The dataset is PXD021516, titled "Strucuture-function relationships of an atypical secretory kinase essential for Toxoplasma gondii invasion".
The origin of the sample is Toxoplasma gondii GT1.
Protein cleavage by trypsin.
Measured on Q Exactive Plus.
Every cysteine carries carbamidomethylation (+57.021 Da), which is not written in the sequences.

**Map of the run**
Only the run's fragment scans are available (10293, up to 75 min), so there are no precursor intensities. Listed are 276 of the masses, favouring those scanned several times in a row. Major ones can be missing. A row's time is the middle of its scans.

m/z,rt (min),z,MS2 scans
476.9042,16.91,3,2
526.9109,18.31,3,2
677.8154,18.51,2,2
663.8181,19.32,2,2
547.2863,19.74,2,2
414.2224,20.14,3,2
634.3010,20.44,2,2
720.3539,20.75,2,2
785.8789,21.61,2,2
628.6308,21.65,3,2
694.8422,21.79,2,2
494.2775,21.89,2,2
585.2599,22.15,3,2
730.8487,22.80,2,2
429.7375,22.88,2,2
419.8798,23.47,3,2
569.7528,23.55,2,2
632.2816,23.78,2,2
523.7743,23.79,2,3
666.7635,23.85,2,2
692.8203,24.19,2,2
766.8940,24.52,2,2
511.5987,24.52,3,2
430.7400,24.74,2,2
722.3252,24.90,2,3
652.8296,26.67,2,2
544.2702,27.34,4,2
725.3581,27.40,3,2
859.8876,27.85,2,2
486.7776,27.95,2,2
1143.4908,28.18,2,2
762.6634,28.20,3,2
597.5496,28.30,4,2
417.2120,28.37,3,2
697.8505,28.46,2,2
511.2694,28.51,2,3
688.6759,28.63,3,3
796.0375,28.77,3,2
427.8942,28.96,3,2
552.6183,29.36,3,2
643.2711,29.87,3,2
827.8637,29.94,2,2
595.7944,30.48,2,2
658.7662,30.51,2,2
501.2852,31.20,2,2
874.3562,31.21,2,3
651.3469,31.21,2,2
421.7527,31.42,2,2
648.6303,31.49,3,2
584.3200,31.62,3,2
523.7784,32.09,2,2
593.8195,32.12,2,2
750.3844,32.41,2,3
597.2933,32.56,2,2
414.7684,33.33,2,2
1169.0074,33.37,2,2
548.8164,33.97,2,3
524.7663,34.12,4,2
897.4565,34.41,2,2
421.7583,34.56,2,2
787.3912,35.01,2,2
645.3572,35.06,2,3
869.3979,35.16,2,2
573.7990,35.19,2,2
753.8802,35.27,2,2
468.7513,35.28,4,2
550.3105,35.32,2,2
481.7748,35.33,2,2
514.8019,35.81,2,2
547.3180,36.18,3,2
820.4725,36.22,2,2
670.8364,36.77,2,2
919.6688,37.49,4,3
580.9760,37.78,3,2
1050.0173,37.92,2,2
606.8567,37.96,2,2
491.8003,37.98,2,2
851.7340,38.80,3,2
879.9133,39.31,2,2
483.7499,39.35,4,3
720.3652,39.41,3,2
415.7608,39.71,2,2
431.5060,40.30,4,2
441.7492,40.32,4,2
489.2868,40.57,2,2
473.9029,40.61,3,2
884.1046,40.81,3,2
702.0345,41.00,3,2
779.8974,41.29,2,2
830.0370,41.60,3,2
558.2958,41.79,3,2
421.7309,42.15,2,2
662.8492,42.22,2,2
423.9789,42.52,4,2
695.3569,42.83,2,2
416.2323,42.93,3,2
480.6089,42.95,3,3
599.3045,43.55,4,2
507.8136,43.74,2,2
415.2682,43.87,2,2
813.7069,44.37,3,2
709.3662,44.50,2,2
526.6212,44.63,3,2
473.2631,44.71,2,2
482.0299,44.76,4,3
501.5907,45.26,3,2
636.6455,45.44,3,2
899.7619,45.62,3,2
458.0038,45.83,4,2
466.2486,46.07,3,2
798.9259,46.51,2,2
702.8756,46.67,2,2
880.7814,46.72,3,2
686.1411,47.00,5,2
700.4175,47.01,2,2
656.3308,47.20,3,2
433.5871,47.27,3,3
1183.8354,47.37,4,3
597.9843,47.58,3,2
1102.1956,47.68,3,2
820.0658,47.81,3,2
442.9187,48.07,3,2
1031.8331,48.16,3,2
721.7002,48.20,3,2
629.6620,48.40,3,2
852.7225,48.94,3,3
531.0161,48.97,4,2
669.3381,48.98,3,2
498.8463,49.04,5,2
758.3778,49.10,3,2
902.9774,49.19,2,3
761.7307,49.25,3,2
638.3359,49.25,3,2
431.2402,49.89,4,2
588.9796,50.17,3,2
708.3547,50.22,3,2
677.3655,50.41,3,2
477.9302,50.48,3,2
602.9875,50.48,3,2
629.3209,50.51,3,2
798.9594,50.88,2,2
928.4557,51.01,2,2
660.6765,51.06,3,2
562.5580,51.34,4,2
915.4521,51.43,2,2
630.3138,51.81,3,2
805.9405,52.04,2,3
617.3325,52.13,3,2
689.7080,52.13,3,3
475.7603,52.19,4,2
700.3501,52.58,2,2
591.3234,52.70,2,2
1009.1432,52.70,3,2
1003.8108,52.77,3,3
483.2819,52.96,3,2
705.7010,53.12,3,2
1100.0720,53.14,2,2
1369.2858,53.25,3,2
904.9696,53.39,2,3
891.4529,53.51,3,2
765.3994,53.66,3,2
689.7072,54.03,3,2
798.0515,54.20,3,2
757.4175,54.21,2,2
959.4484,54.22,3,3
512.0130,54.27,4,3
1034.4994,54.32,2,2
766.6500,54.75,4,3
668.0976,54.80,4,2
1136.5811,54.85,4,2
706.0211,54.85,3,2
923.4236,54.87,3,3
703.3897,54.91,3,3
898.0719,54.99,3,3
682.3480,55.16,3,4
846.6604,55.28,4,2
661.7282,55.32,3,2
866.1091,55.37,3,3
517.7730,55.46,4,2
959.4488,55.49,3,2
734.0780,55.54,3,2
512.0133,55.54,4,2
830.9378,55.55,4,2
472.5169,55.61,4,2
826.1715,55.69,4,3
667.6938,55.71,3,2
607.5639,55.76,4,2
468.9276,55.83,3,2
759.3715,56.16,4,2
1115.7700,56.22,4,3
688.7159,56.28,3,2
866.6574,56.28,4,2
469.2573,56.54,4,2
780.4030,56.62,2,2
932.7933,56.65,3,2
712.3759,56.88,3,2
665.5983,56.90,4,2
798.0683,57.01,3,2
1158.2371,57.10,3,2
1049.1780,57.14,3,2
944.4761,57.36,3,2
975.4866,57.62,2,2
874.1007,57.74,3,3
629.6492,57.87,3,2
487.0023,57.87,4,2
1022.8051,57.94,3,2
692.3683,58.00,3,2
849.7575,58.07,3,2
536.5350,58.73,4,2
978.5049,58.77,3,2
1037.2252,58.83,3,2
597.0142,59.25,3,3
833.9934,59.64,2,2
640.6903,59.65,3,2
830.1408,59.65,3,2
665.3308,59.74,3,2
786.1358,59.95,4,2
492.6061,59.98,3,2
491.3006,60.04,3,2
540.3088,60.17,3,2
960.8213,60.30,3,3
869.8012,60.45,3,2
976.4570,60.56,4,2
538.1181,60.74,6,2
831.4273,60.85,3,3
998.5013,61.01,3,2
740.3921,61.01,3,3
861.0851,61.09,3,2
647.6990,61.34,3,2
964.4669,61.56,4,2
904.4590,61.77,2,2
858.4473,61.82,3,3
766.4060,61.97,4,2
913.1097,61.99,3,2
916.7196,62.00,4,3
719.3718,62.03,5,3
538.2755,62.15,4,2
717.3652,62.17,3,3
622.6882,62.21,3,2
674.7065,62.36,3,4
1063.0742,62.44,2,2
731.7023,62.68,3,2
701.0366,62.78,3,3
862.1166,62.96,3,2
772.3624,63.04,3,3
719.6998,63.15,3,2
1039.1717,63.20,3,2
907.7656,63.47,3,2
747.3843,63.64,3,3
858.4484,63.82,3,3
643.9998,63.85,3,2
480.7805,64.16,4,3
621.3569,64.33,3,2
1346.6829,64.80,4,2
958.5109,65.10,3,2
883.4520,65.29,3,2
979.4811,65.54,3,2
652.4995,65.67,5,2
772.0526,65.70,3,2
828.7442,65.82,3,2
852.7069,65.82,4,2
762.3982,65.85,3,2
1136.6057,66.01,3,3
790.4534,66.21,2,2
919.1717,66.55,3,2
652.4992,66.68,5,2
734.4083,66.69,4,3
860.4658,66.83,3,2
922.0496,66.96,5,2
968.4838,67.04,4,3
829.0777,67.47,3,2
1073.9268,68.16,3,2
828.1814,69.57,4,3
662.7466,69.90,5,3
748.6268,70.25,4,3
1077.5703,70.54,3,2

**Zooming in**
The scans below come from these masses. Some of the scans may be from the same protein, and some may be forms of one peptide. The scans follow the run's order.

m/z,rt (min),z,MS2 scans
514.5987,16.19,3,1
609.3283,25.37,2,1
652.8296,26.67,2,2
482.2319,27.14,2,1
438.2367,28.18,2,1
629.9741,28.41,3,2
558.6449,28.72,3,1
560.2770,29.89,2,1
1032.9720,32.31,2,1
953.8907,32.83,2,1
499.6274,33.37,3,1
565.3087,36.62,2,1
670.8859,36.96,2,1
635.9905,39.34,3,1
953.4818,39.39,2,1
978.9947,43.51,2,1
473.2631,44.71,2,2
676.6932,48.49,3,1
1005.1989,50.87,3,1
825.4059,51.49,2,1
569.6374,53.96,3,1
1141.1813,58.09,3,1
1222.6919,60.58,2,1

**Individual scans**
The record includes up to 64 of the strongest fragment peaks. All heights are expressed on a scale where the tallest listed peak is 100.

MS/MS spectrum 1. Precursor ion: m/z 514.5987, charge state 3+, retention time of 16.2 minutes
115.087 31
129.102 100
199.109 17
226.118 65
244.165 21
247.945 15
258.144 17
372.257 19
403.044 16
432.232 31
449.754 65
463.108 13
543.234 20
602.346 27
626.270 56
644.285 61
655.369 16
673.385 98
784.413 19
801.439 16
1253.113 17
First choice: TPETGSAPQATEKPK - 99%
Peak annotations: 129.102 (y1-H2O) | 199.109 (b2) | 226.118 (internal PQ) | 244.165 (y2) | 258.144 (internal EK) | 372.257 (y3) | 449.754 (y8++) | 543.234 (internal PETGSA) | 602.346 (y5) | 626.270 (b7-H2O) | 644.285 (b7) | 655.369 (y6-H2O) | 673.385 (y6) | 784.413 (y7-NH3) | 801.439 (y7)

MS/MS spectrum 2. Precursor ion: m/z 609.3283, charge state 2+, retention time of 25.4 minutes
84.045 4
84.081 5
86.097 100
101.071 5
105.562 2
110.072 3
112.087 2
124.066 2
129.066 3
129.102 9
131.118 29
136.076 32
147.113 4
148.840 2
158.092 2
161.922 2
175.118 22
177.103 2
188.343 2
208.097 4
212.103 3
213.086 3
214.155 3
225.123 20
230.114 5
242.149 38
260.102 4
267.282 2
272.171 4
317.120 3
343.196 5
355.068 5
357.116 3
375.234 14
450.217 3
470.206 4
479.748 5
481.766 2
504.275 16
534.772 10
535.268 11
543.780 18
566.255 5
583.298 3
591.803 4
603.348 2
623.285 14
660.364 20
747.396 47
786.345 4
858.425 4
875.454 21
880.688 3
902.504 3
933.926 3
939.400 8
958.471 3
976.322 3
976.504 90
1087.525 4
First choice: IQTQSGVESIR - 99%
Peak annotations: 84.045 (immonium E-H2O) | 86.097 (immonium L/I) | 101.071 (immonium Q) | 112.087 (immonium R-NH3) | 158.092 (y1-NH3) | 175.118 (y1) | 212.103 (internal QT-H2O) | 214.155 (a2) | 225.123 (b2-NH3) | 230.114 (internal QT) | 242.149 (b2) | 343.196 (b3) | 375.234 (y3) | 479.748 (y9-H2O++) | 504.275 (y4) | 543.780 (y10-H2O++) | 603.348 (y5) | 660.364 (y6) | 747.396 (y7) | 858.425 (y8-NH3) | 875.454 (y8) | 976.504 (y9) | 1087.525 (y10-NH3)

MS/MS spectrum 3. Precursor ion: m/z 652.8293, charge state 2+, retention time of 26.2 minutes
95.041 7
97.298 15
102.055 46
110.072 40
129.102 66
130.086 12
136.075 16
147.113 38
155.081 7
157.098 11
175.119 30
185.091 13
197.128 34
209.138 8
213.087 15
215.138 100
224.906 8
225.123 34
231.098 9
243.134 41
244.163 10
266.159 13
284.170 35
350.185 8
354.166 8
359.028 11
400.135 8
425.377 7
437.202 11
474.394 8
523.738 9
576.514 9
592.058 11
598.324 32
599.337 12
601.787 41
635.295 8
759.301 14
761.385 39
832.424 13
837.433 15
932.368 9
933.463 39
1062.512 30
First choice: ELETANYSIHK - 99%
Peak annotations: 102.055 (a1) | 110.072 (immonium H) | 129.102 (y1-H2O) | 130.086 (y1-NH3) | 136.075 (immonium Y) | 147.113 (y1) | 213.087 (internal ET-H2O) | 215.138 (a2) | 225.123 (b2-H2O) | 231.098 (internal ET) | 243.134 (b2) | 266.159 (y2-H2O) | 284.170 (y2) | 354.166 (b3-H2O) | 761.385 (y6) | 832.424 (y7) | 933.463 (y8) | 1062.512 (y9)

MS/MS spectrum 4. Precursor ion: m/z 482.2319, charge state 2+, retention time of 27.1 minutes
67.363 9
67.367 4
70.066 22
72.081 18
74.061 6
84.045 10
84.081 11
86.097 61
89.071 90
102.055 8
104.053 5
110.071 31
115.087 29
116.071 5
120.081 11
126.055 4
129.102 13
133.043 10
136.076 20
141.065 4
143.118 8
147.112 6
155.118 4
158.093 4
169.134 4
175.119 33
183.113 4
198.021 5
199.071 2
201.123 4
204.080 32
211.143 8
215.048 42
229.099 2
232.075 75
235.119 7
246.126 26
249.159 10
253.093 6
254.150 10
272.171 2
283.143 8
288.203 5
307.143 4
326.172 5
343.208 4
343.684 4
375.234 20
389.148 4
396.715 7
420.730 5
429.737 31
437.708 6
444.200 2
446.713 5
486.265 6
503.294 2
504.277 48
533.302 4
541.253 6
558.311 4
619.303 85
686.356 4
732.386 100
First choice: ACLDESLR - 99%
Peak annotations: 84.045 (immonium E-H2O) | 86.097 (immonium L/I) | 102.055 (immonium E) | 133.043 (immonium C(cam)) | 158.093 (y1-NH3) | 175.119 (y1) | 183.113 (internal SL-H2O) | 201.123 (internal SL) | 204.080 (a2) | 232.075 (b2) | 288.203 (y2) | 375.234 (y3) | 389.148 (internal CLD) | 437.708 (y7-H2O++) | 446.713 (y7++) | 486.265 (y4-H2O) | 504.277 (y4) | 619.303 (y5) | 732.386 (y6)

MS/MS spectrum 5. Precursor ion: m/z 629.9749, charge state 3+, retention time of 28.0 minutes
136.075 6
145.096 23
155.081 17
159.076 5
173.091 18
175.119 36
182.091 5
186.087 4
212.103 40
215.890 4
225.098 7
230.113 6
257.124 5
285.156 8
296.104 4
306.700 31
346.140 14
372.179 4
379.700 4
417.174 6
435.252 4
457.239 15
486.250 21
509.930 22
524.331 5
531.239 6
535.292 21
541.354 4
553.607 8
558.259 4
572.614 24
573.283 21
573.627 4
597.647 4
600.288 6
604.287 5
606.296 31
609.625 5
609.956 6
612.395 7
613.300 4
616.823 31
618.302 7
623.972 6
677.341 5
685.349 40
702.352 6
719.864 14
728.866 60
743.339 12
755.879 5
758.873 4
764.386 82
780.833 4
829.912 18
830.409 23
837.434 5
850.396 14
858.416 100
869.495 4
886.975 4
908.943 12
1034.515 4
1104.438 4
First choice: ATGMASHYAEQEAPLRR - 99%
Peak annotations: 136.075 (immonium Y) | 145.096 (a2) | 155.081 (b2-H2O) | 159.076 (internal TG) | 173.091 (b2) | 175.119 (y1) | 212.103 (b3-H2O) | 225.098 (internal SH) | 230.113 (b3) | 306.700 (y5++) | 435.252 (y7++) | 524.331 (y4-NH3) | 535.292 (y9++) | 541.354 (y4) | 553.607 (y14+++) | 572.614 (y15+++) | 606.296 (y16+++) | 612.395 (y5) | 616.823 (y10++) | 623.972 (prec-H2O+++) | 685.349 (y11++) | 719.864 (y12-H2O++) | 728.866 (y12++) | 755.879 (y13-NH3++) | 764.386 (y13++) | 829.912 (y14++) | 830.409 (y14++ M+1) | 858.416 (y15++) | 869.495 (y7) | 908.943 (y16++)

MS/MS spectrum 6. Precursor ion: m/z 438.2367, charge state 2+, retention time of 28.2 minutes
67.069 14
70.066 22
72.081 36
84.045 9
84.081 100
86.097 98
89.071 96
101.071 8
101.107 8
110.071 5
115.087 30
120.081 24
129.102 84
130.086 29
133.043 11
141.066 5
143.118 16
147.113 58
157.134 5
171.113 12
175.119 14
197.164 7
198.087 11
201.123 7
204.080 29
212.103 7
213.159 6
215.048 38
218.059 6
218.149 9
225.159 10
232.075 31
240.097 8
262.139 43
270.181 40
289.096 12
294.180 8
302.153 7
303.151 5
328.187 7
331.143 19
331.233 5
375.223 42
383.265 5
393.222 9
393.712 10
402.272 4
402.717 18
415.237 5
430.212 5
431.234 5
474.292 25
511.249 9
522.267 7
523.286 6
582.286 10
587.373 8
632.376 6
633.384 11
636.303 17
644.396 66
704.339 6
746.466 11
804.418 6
First choice: ACGLVLDK - 99%
Peak annotations: 72.081 (immonium V) | 84.081 (immonium K-NH3) | 86.097 (immonium L/I) | 101.107 (immonium K) | 129.102 (y1-H2O) | 130.086 (y1-NH3) | 133.043 (immonium C(cam)) | 147.113 (y1) | 204.080 (a2) | 232.075 (b2) | 262.139 (y2) | 270.181 (internal GLV) | 289.096 (b3) | 328.187 (internal VLD) | 331.143 (internal CGL) | 375.223 (y3) | 383.265 (internal GLVL) | 393.712 (y7-H2O++) | 402.717 (y7++) | 430.212 (internal CGLV) | 474.292 (y4) | 587.373 (y5) | 644.396 (y6)

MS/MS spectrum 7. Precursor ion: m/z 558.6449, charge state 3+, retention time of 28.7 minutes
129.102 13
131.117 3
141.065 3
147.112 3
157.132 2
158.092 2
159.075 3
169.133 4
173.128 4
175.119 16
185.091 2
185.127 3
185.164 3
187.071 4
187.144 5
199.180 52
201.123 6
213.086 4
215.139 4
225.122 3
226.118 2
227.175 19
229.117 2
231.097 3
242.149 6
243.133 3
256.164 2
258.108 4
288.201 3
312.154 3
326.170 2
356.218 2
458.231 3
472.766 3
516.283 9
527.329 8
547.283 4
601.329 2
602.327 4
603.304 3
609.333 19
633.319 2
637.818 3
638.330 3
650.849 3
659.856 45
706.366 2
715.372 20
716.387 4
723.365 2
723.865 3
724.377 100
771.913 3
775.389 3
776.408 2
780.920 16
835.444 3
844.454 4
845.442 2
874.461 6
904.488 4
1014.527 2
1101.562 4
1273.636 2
First choice: LLETVSSSSSRPGVVR - 99%
Peak annotations: 158.092 (y1-NH3) | 173.128 (internal TV-CO) | 175.119 (y1) | 199.180 (a2) | 201.123 (internal TV) | 213.086 (internal ET-H2O) | 215.139 (internal LE-CO) | 225.122 (internal LE-H2O) | 227.175 (b2) | 231.097 (internal ET) | 243.133 (internal LE) | 256.164 (internal GVV) | 356.218 (b3) | 472.766 (y9++) | 516.283 (y10++) | 527.329 (y5) | 609.333 (y12++) | 650.849 (y13-H2O++) | 659.856 (y13++) | 715.372 (y14-H2O++) | 724.377 (y14++) | 771.913 (y15-H2O++) | 780.920 (y15++) | 1014.527 (y10-NH3) | 1101.562 (y11-NH3)

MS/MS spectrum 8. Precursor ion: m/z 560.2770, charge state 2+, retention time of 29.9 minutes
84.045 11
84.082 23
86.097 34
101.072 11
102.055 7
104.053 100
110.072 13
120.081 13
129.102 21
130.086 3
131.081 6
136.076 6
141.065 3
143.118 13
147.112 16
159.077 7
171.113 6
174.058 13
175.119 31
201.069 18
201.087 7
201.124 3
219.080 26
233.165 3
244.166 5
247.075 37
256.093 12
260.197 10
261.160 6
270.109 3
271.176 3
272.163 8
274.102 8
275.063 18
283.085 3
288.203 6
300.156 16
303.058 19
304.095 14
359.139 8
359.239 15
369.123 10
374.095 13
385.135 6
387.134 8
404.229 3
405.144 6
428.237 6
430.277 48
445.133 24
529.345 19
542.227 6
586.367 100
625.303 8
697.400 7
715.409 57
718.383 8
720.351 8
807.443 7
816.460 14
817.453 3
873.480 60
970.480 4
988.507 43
First choice: MDGTEGVAAIR - 99%
Peak annotations: 84.045 (immonium E-H2O) | 86.097 (immonium L/I) | 102.055 (immonium E) | 104.053 (immonium M) | 131.081 (internal GT-CO) | 141.065 (internal GT-H2O) | 143.118 (internal VA-CO) | 159.077 (internal GT) | 171.113 (internal VA) | 175.119 (y1) | 219.080 (a2) | 247.075 (b2) | 256.093 (internal DGT-H2O) | 271.176 (y2-NH3) | 274.102 (internal DGT) | 288.203 (y2) | 304.095 (b3) | 359.239 (y3) | 387.134 (b4-H2O) | 405.144 (b4) | 428.237 (y9-H2O++) | 430.277 (y4) | 529.345 (y5) | 586.367 (y6) | 697.400 (y7-H2O) | 715.409 (y7) | 816.460 (y8) | 873.480 (y9) | 988.507 (y10)

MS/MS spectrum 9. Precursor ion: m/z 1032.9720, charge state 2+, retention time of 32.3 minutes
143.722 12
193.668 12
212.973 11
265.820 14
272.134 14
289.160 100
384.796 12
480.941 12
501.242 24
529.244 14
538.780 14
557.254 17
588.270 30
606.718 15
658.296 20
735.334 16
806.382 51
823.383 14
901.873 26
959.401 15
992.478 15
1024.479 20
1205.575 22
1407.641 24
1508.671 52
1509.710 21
First choice: SFQGHTSDVNSVAFSPDNR - 99%
Peak annotations: 272.134 (y2-NH3) | 289.160 (y2) | 501.242 (y4) | 557.254 (b5) | 588.270 (y5) | 658.296 (b6) | 735.334 (y6) | 806.382 (y7) | 823.383 (y15++) | 992.478 (y9) | 1024.479 (prec-NH3++) | 1205.575 (y11) | 1407.641 (y13) | 1508.671 (y14)

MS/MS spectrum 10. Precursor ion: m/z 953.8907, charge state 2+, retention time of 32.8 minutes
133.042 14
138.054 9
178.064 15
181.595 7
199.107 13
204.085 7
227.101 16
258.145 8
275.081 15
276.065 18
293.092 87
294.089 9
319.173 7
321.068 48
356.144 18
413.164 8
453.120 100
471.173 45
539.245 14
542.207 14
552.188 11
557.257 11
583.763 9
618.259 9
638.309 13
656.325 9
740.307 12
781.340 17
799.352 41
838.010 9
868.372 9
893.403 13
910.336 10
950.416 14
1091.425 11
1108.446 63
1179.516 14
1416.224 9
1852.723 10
First choice: GVTPEEDAPTAGTEVCCN - 90%
Peak annotations: 133.042 (immonium C(cam)) | 199.107 (internal TP) | 227.101 (internal PE) | 258.145 (b3) | 275.081 (y2-H2O) | 276.065 (y2-NH3) | 293.092 (y2) | 321.068 (internal CC) | 356.144 (internal PEE) | 413.164 (internal EDAP) | 453.120 (y3) | 471.173 (internal PEED) | 542.207 (internal PEEDA) | 552.188 (y4) | 557.257 (internal PTAGTE) | 781.340 (b8-H2O) | 799.352 (b8) | 910.336 (y8) | 1091.425 (y10-NH3) | 1108.446 (y10)

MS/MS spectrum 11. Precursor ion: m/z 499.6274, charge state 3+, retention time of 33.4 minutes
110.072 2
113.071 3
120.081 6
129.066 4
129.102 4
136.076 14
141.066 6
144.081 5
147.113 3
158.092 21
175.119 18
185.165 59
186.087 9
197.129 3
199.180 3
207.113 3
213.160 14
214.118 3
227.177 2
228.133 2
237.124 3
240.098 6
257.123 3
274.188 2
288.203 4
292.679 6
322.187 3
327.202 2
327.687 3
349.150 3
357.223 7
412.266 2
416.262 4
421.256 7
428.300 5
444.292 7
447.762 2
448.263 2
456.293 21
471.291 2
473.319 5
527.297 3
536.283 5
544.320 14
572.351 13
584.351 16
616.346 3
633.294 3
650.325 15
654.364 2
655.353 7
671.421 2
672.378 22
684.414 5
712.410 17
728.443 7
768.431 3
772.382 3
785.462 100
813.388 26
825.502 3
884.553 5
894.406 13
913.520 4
First choice: RVTVQQLQQQIR - 99%
Peak annotations: 120.081 (b2-NH3++) | 158.092 (y1-NH3) | 175.119 (y1) | 228.133 (internal VQ) | 257.123 (internal QQ) | 288.203 (y2) | 292.679 (b5++) | 357.223 (b3) | 416.262 (y3) | 428.300 (a4) | 456.293 (b4) | 527.297 (y4-NH3) | 544.320 (y4) | 584.351 (b5) | 655.353 (y5-NH3) | 672.378 (y5) | 684.414 (a6) | 712.410 (b6) | 768.431 (y6-NH3) | 785.462 (y6) | 825.502 (b7) | 913.520 (y7)

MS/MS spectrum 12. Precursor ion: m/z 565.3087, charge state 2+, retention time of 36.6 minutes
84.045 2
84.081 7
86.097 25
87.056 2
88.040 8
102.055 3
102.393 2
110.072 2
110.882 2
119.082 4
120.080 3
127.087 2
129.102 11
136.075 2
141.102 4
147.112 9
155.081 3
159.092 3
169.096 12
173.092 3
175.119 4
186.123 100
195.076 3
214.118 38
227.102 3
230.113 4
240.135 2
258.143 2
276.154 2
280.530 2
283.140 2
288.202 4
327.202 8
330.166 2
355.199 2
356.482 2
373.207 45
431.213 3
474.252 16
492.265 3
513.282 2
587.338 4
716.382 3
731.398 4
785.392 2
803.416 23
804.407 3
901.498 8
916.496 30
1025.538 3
First choice: NVLSEITPEK - 99%
Peak annotations: 84.045 (immonium E-H2O) | 84.081 (immonium K-NH3) | 86.097 (immonium L/I) | 87.056 (a1) | 102.055 (immonium E) | 129.102 (y1-H2O) | 147.112 (y1) | 186.123 (a2) | 214.118 (b2) | 227.102 (internal PE) | 258.143 (y2-H2O) | 276.154 (y2) | 327.202 (b3) | 330.166 (internal LSE) | 355.199 (y3-H2O) | 373.207 (y3) | 431.213 (internal SEIT) | 474.252 (y4) | 587.338 (y5) | 716.382 (y6) | 803.416 (y7) | 916.496 (y8)

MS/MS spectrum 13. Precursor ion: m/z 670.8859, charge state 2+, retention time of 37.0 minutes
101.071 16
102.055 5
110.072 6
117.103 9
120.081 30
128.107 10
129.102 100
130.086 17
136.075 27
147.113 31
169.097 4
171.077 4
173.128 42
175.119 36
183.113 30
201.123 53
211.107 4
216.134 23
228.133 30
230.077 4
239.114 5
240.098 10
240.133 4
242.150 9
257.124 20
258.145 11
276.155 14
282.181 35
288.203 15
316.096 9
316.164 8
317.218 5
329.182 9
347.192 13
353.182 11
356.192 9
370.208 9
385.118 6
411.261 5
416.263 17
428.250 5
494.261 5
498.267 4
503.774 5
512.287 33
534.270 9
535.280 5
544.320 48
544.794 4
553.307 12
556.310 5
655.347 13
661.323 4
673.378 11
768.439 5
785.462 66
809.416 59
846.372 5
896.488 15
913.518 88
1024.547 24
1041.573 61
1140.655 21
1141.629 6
Against scan 11, this peptide measures about 156.10 Da lighter. The peaks in common include that scan's y1, y2, y3, y4, y6 and y7. Moved by the same mass: that scan's b3 to 201.123 (b2 here), b5 to 428.250 (b4 here), b6 to 556.310 (b5 here).
First choice: VTVQQLQQQIR - 99%
Peak annotations: 101.071 (immonium Q) | 173.128 (a2) | 175.119 (y1) | 183.113 (b2-H2O) | 201.123 (b2) | 228.133 (internal VQ) | 242.150 (internal QL) | 257.124 (internal QQ) | 282.181 (b3-H2O) | 288.203 (y2) | 329.182 (internal TVQ) | 356.192 (internal VQQ) | 370.208 (internal QQL) | 416.263 (y3) | 428.250 (b4) | 498.267 (internal QQLQ) | 544.320 (y4) | 556.310 (b5) | 655.347 (y5-NH3) | 768.439 (y6-NH3) | 785.462 (y6) | 896.488 (y7-NH3) | 913.518 (y7) | 1024.547 (y8-NH3) | 1041.573 (y8) | 1140.655 (y9)

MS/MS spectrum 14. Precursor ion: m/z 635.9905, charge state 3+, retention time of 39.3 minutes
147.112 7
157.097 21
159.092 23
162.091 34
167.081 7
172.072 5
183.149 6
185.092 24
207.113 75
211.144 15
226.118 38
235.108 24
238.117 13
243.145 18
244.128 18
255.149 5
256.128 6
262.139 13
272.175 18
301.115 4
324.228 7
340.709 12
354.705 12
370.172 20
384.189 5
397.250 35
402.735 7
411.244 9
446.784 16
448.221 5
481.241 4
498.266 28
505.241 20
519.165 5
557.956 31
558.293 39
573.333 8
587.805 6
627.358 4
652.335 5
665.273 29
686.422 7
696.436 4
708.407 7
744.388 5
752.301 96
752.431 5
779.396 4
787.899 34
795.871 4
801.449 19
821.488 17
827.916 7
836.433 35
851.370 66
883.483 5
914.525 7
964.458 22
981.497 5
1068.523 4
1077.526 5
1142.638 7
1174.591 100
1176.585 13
First choice: FSPSANKPLIVSCGWDK - 99%
Peak annotations: 147.112 (y1) | 157.097 (internal SP-CO) | 159.092 (immonium W) | 167.081 (internal SP-H2O) | 183.149 (internal PL-CO) | 185.092 (internal SP) | 207.113 (a2) | 211.144 (internal PL) | 235.108 (b2) | 238.117 (internal PSA-H2O) | 243.145 (internal NK) | 244.128 (y2-H2O) | 256.128 (internal PSA) | 262.139 (y2) | 324.228 (internal PLI) | 370.172 (internal PSAN) | 448.221 (y3) | 498.266 (internal PSANK) | 505.241 (y4) | 519.165 (internal CGWD) | 557.956 (y15+++) | 558.293 (y15+++ M+1) | 587.805 (y10++) | 665.273 (y5) | 744.388 (y13++) | 752.301 (y6) | 779.396 (y14-NH3++) | 787.899 (y14++) | 827.916 (y15-NH3++) | 836.433 (y15++) | 851.370 (y7) | 964.458 (y8) | 1077.526 (y9) | 1174.591 (y10)

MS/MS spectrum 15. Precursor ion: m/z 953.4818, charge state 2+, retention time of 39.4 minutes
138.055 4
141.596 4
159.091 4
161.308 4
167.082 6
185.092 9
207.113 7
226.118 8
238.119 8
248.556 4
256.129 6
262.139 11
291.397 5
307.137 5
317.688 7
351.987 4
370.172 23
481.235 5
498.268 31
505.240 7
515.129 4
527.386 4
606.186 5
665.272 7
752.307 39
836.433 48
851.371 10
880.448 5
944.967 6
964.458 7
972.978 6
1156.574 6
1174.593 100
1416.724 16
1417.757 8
Same neutral mass as scan 14, in a different charge state and at about the same time. Recurring here: scan 14's y2, y4, y5, y6, y7, y8, y10 and y15++.
First choice: FSPSANKPLIVSCGWDK - 99%
Peak annotations: 159.091 (immonium W) | 167.082 (internal SP-H2O) | 185.092 (internal SP) | 207.113 (a2) | 238.119 (internal PSA-H2O) | 256.129 (internal PSA) | 262.139 (y2) | 370.172 (internal PSAN) | 498.268 (internal PSANK) | 505.240 (y4) | 665.272 (y5) | 752.307 (y6) | 836.433 (y15++) | 851.371 (y7) | 944.967 (prec-NH3++) | 964.458 (y8) | 1156.574 (y10-H2O) | 1174.593 (y10) | 1416.724 (y12)

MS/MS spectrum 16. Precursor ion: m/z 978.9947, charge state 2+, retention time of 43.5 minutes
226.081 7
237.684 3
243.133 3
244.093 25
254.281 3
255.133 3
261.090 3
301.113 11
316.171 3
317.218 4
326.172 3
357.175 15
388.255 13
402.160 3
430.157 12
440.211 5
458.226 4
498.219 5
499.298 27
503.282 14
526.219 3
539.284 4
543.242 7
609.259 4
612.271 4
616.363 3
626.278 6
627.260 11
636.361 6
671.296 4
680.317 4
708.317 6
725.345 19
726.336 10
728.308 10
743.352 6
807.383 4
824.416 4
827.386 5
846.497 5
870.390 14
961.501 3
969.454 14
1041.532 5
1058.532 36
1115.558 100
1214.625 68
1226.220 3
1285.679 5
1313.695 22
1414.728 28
First choice: GENELTVVGPSEEIDAAVK - 99%
Peak annotations: 226.081 (internal EN-H2O) | 243.133 (internal EL) | 244.093 (internal EN) | 301.113 (b3) | 317.218 (y3) | 357.175 (internal NEL) | 388.255 (y4) | 402.160 (a4) | 430.157 (b4) | 458.226 (internal NELT) | 503.282 (y5) | 526.219 (b5-NH3) | 543.242 (b5) | 616.363 (y6) | 626.278 (b6-H2O) | 627.260 (b6-NH3) | 725.345 (b7-H2O) | 726.336 (b7-NH3) | 743.352 (b7) | 824.416 (b8-H2O) | 1058.532 (y10) | 1115.558 (y11) | 1214.625 (y12) | 1313.695 (y13) | 1414.728 (y14)

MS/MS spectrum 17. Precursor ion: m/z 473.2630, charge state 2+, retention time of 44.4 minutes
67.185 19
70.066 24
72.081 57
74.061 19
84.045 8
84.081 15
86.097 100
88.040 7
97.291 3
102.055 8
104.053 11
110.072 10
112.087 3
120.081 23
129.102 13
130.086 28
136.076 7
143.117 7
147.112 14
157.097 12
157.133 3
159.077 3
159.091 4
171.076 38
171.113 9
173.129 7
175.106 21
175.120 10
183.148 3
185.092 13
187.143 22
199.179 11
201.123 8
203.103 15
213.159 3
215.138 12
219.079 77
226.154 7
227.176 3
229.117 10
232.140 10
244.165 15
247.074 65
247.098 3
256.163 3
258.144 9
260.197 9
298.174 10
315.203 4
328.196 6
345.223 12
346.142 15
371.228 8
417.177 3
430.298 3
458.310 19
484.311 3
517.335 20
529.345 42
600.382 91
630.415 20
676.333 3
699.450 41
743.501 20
First choice: DMVAAIIGR - 99%
Peak annotations: 72.081 (immonium V) | 86.097 (immonium L/I) | 88.040 (a1) | 104.053 (immonium M) | 112.087 (immonium R-NH3) | 143.117 (internal VA-CO) | 171.113 (internal VA) | 175.120 (y1) | 199.179 (internal II-CO) | 219.079 (a2) | 227.176 (internal II) | 232.140 (y2) | 247.074 (b2) | 256.163 (internal AAI) | 328.196 (y3-NH3) | 345.223 (y3) | 346.142 (b3) | 417.177 (b4) | 458.310 (y4) | 529.345 (y5) | 600.382 (y6) | 699.450 (y7)
Looks chimeric with: TTLISGLLK (2+), giving 147.112 (y1) | 203.103 (b2) | 260.197 (y2) | 430.298 (y4) | 517.335 (y5) | 630.415 (y6) | 743.501 (y7)

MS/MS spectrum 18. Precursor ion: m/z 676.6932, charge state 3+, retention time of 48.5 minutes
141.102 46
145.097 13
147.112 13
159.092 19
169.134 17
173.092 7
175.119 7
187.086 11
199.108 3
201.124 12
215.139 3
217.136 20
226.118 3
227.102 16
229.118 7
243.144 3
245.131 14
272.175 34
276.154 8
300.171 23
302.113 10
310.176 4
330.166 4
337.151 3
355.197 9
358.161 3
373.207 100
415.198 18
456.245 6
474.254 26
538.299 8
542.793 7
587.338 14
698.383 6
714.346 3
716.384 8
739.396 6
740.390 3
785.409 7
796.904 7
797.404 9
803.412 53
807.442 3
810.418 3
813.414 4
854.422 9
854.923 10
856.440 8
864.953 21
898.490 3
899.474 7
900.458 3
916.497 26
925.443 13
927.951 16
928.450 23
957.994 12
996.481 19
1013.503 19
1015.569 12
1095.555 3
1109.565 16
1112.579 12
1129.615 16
Compared with scan 12, the neutral mass is about 898.45 Da heavier. The peaks in common include scan 12's y1, y2, y3, y4, y5, y6, y7 and y8. Moved by the same mass: scan 12's b2 to 1112.579 (b9 here).
First choice: IWDLENKNVLSEITPEK - 99%
Peak annotations: 147.112 (y1) | 159.092 (immonium W) | 199.108 (internal TP) | 201.124 (internal LS) | 215.139 (internal IT) | 227.102 (internal PE) | 229.118 (y4-NH3++) | 243.144 (internal NK) | 272.175 (a2) | 276.154 (y2) | 300.171 (b2) | 302.113 (internal WD) | 330.166 (internal LSE) | 355.197 (y3-H2O) | 358.161 (internal DLE) | 373.207 (y3) | 415.198 (b3) | 456.245 (y4-H2O) | 474.254 (y4) | 587.338 (y5) | 716.384 (y6) | 785.409 (y7-H2O) | 803.412 (y7) | 807.442 (y14++) | 856.440 (y15-NH3++) | 864.953 (y15++) | 898.490 (y8-H2O) | 916.497 (y8) | 957.994 (y16++) | 996.481 (b8-NH3) | 1013.503 (b8) | 1015.569 (y9) | 1095.555 (b9-NH3) | 1112.579 (b9) | 1129.615 (y10)

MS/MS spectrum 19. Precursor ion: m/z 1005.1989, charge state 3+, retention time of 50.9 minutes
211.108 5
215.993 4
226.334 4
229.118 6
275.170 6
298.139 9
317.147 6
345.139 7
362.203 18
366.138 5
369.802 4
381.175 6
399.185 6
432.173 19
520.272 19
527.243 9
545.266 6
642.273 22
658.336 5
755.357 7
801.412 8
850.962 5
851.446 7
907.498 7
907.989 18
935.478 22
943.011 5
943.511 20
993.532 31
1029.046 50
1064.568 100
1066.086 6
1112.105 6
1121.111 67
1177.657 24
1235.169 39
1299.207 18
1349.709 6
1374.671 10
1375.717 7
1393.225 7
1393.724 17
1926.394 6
First choice: EVSTQDLLAATALVARPQVDTSNLSASQK - 99%
Peak annotations: 211.108 (b2-H2O) | 229.118 (b2) | 275.170 (y2) | 298.139 (b3-H2O) | 317.147 (internal STQ) | 345.139 (internal TQD) | 362.203 (y3) | 399.185 (b4-H2O) | 432.173 (internal STQD) | 520.272 (y5) | 527.243 (b5-H2O) | 545.266 (b5) | 642.273 (b6-H2O) | 755.357 (b7-H2O) | 801.412 (y15++) | 850.962 (y16++) | 907.498 (y17++) | 935.478 (y9) | 943.011 (y18++) | 993.532 (y19++) | 1029.046 (y20++) | 1064.568 (y21++) | 1112.105 (y22-H2O++) | 1121.111 (y22++) | 1177.657 (y23++) | 1235.169 (y24++) | 1299.207 (y25++) | 1349.709 (y26++) | 1374.671 (y13) | 1393.225 (y27++) | 1393.724 (y27++ M+1)

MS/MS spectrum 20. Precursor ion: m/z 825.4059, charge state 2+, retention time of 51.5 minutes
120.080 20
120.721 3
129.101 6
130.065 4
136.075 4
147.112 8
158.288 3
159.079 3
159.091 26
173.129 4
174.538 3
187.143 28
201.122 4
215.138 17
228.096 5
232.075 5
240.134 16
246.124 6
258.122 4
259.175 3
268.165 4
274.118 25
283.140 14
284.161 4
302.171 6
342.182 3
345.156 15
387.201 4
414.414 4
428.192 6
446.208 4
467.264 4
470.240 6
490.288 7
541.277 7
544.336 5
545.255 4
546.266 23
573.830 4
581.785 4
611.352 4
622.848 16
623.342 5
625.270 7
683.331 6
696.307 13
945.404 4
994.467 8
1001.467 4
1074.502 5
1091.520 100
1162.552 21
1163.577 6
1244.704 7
First choice: TLSWAPGQLATDMMK - 99%
Peak annotations: 129.101 (y1-H2O) | 147.112 (y1) | 159.091 (immonium W) | 173.129 (internal LS-CO) | 187.143 (a2) | 201.122 (internal LS) | 215.138 (b2) | 246.124 (internal SW-CO) | 258.122 (internal WA) | 274.118 (internal SW) | 283.140 (internal PGQ) | 284.161 (b3-H2O) | 302.171 (b3) | 345.156 (internal SWA) | 387.201 (internal LSW) | 467.264 (internal PGQLA) | 470.240 (b4-H2O) | 541.277 (b5-H2O) | 546.266 (y10++) | 581.785 (y11++) | 625.270 (y5) | 696.307 (y6) | 994.467 (y9) | 1074.502 (y10-NH3) | 1091.520 (y10) | 1162.552 (y11)

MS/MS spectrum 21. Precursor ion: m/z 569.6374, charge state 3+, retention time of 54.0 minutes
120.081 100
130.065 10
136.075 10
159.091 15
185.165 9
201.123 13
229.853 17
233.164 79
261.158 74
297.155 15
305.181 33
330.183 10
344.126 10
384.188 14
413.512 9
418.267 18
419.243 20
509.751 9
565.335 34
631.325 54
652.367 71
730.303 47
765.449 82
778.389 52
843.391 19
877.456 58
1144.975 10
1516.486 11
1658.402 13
First choice: SPAQSSGDLVLSFLGTK - 99%
Peak annotations: 120.081 (immonium F) | 201.123 (y4-NH3++) | 233.164 (internal FL-CO) | 261.158 (internal FL) | 297.155 (internal PAQ) | 305.181 (y3) | 384.188 (b4) | 418.267 (y4) | 565.335 (y5) | 652.367 (y6) | 730.303 (b8) | 765.449 (y7) | 843.391 (b9)

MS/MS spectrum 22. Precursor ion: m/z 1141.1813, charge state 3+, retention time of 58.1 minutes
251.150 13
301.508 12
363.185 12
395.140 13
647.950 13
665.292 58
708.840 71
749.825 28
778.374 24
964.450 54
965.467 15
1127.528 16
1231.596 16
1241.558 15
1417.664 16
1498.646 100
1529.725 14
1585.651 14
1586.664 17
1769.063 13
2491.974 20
First choice: HLYSLDSNSTINALCFSPCNYWLCAATDK - 90%
Peak annotations: 251.150 (b2) | 363.185 (y3) | 395.140 (internal CFS) | 665.292 (y6) | 708.840 (b13++) | 749.825 (y12++) | 778.374 (y7) | 964.450 (y8) | 1127.528 (y9) | 1231.596 (b11) | 1241.558 (y10) | 1498.646 (y12) | 1585.651 (y13) | 1586.664 (y13 M+1)

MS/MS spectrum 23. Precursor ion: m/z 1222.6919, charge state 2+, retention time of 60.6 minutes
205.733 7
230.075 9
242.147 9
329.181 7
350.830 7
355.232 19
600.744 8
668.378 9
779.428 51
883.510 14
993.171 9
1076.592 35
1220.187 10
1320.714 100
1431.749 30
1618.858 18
First choice: ILQISSLAGLQPFPSLPVYSSVK - 90%
Peak annotations: 242.147 (internal LQ) | 329.181 (internal QIS) | 355.232 (b3) | 779.428 (y7) | 883.510 (b9) | 1076.592 (y10) | 1320.714 (y12) | 1431.749 (y13-NH3) | 1618.858 (y15)

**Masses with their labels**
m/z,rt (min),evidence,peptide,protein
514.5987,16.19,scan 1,TPETGSAPQATEKPK,FUSE-binding protein 2 / KH-type splicing regulatory protein (S7VUJ0)
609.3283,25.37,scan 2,IQTQSGVESIR,FUSE-binding protein 2 / KH-type splicing regulatory protein (S7VUJ0)
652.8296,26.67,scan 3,ELETANYSIHK,"Oxidoreductase, short chain dehydrogenase/reductase family protein (S7WJ25)"
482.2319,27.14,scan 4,ACLDESLR,FUSE-binding protein 2 / KH-type splicing regulatory protein (S7VUJ0)
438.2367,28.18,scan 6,ACGLVLDK,FUSE-binding protein 2 / KH-type splicing regulatory protein (S7VUJ0)
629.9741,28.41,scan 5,ATGMASHYAEQEAPLRR,FUSE-binding protein 2 / KH-type splicing regulatory protein (S7VUJ0)
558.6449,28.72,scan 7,LLETVSSSSSRPGVVR,"Oxidoreductase, short chain dehydrogenase/reductase family protein (S7WJ25)"
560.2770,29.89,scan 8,MDGTEGVAAIR,FUSE-binding protein 2 / KH-type splicing regulatory protein (S7VUJ0)
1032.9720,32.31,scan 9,SFQGHTSDVNSVAFSPDNR,Guanine nucleotide-binding protein (A0A125YYR8)
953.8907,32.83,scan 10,GVTPEEDAPTAGTEVCCN,FUSE-binding protein 2 / KH-type splicing regulatory protein (S7VUJ0)
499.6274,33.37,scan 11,RVTVQQLQQQIR,FUSE-binding protein 2 / KH-type splicing regulatory protein (S7VUJ0)
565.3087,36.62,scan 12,NVLSEITPEK,Guanine nucleotide-binding protein (A0A125YYR8)
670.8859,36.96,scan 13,VTVQQLQQQIR,FUSE-binding protein 2 / KH-type splicing regulatory protein (S7VUJ0)
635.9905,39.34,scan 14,FSPSANKPLIVSCGWDK,Guanine nucleotide-binding protein (A0A125YYR8)
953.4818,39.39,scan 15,FSPSANKPLIVSCGWDK,Guanine nucleotide-binding protein (A0A125YYR8)
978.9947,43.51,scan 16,GENELTVVGPSEEIDAAVK,FUSE-binding protein 2 / KH-type splicing regulatory protein (S7VUJ0)
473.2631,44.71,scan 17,DMVAAIIGR,FUSE-binding protein 2 / KH-type splicing regulatory protein (S7VUJ0)
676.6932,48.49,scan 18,IWDLENKNVLSEITPEK,Guanine nucleotide-binding protein (A0A125YYR8)
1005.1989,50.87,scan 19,EVSTQDLLAATALVARPQVDTSNLSASQK,FUSE-binding protein 2 / KH-type splicing regulatory protein (S7VUJ0)
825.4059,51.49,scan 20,TLSWAPGQLATDMMK,"Oxidoreductase, short chain dehydrogenase/reductase family protein (S7WJ25)"
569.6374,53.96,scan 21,SPAQSSGDLVLSFLGTK,FUSE-binding protein 2 / KH-type splicing regulatory protein (S7VUJ0)
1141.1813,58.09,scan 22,HLYSLDSNSTINALCFSPCNYWLCAATDK,Guanine nucleotide-binding protein (A0A125YYR8)
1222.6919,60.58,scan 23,ILQISSLAGLQPFPSLPVYSSVK,"Oxidoreductase, short chain dehydrogenase/reductase family protein (S7WJ25)"

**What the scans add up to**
- Scans 1, 2, 4, 5, 6, 8, 10, 11, 13, 16, 17, 19 and 21: 13 peptides of FUSE-binding protein 2 / KH-type splicing regulatory protein (TGGT1_216670, S7VUJ0). These scans cover residues 27-70, 99-115, 168-179, 208-215, 348-355, 579-597, 644-660, 762-770, 778-799 and 924-941 of its 941 residues.
- Scans 3, 7, 20 and 23: 4 peptides of Oxidoreductase, short chain dehydrogenase/reductase family protein (TGGT1_231920, S7WJ25). These scans cover residues 86-96, 170-208 and 235-249 of its 303 residues.
- Scans 9, 12, 14, 15, 18 and 22: 5 peptides of Guanine nucleotide-binding protein (TGGT1_216880, A0A125YYR8). These scans cover residues 105-123, 161-177, 231-259 and 263-279 of its 321 residues.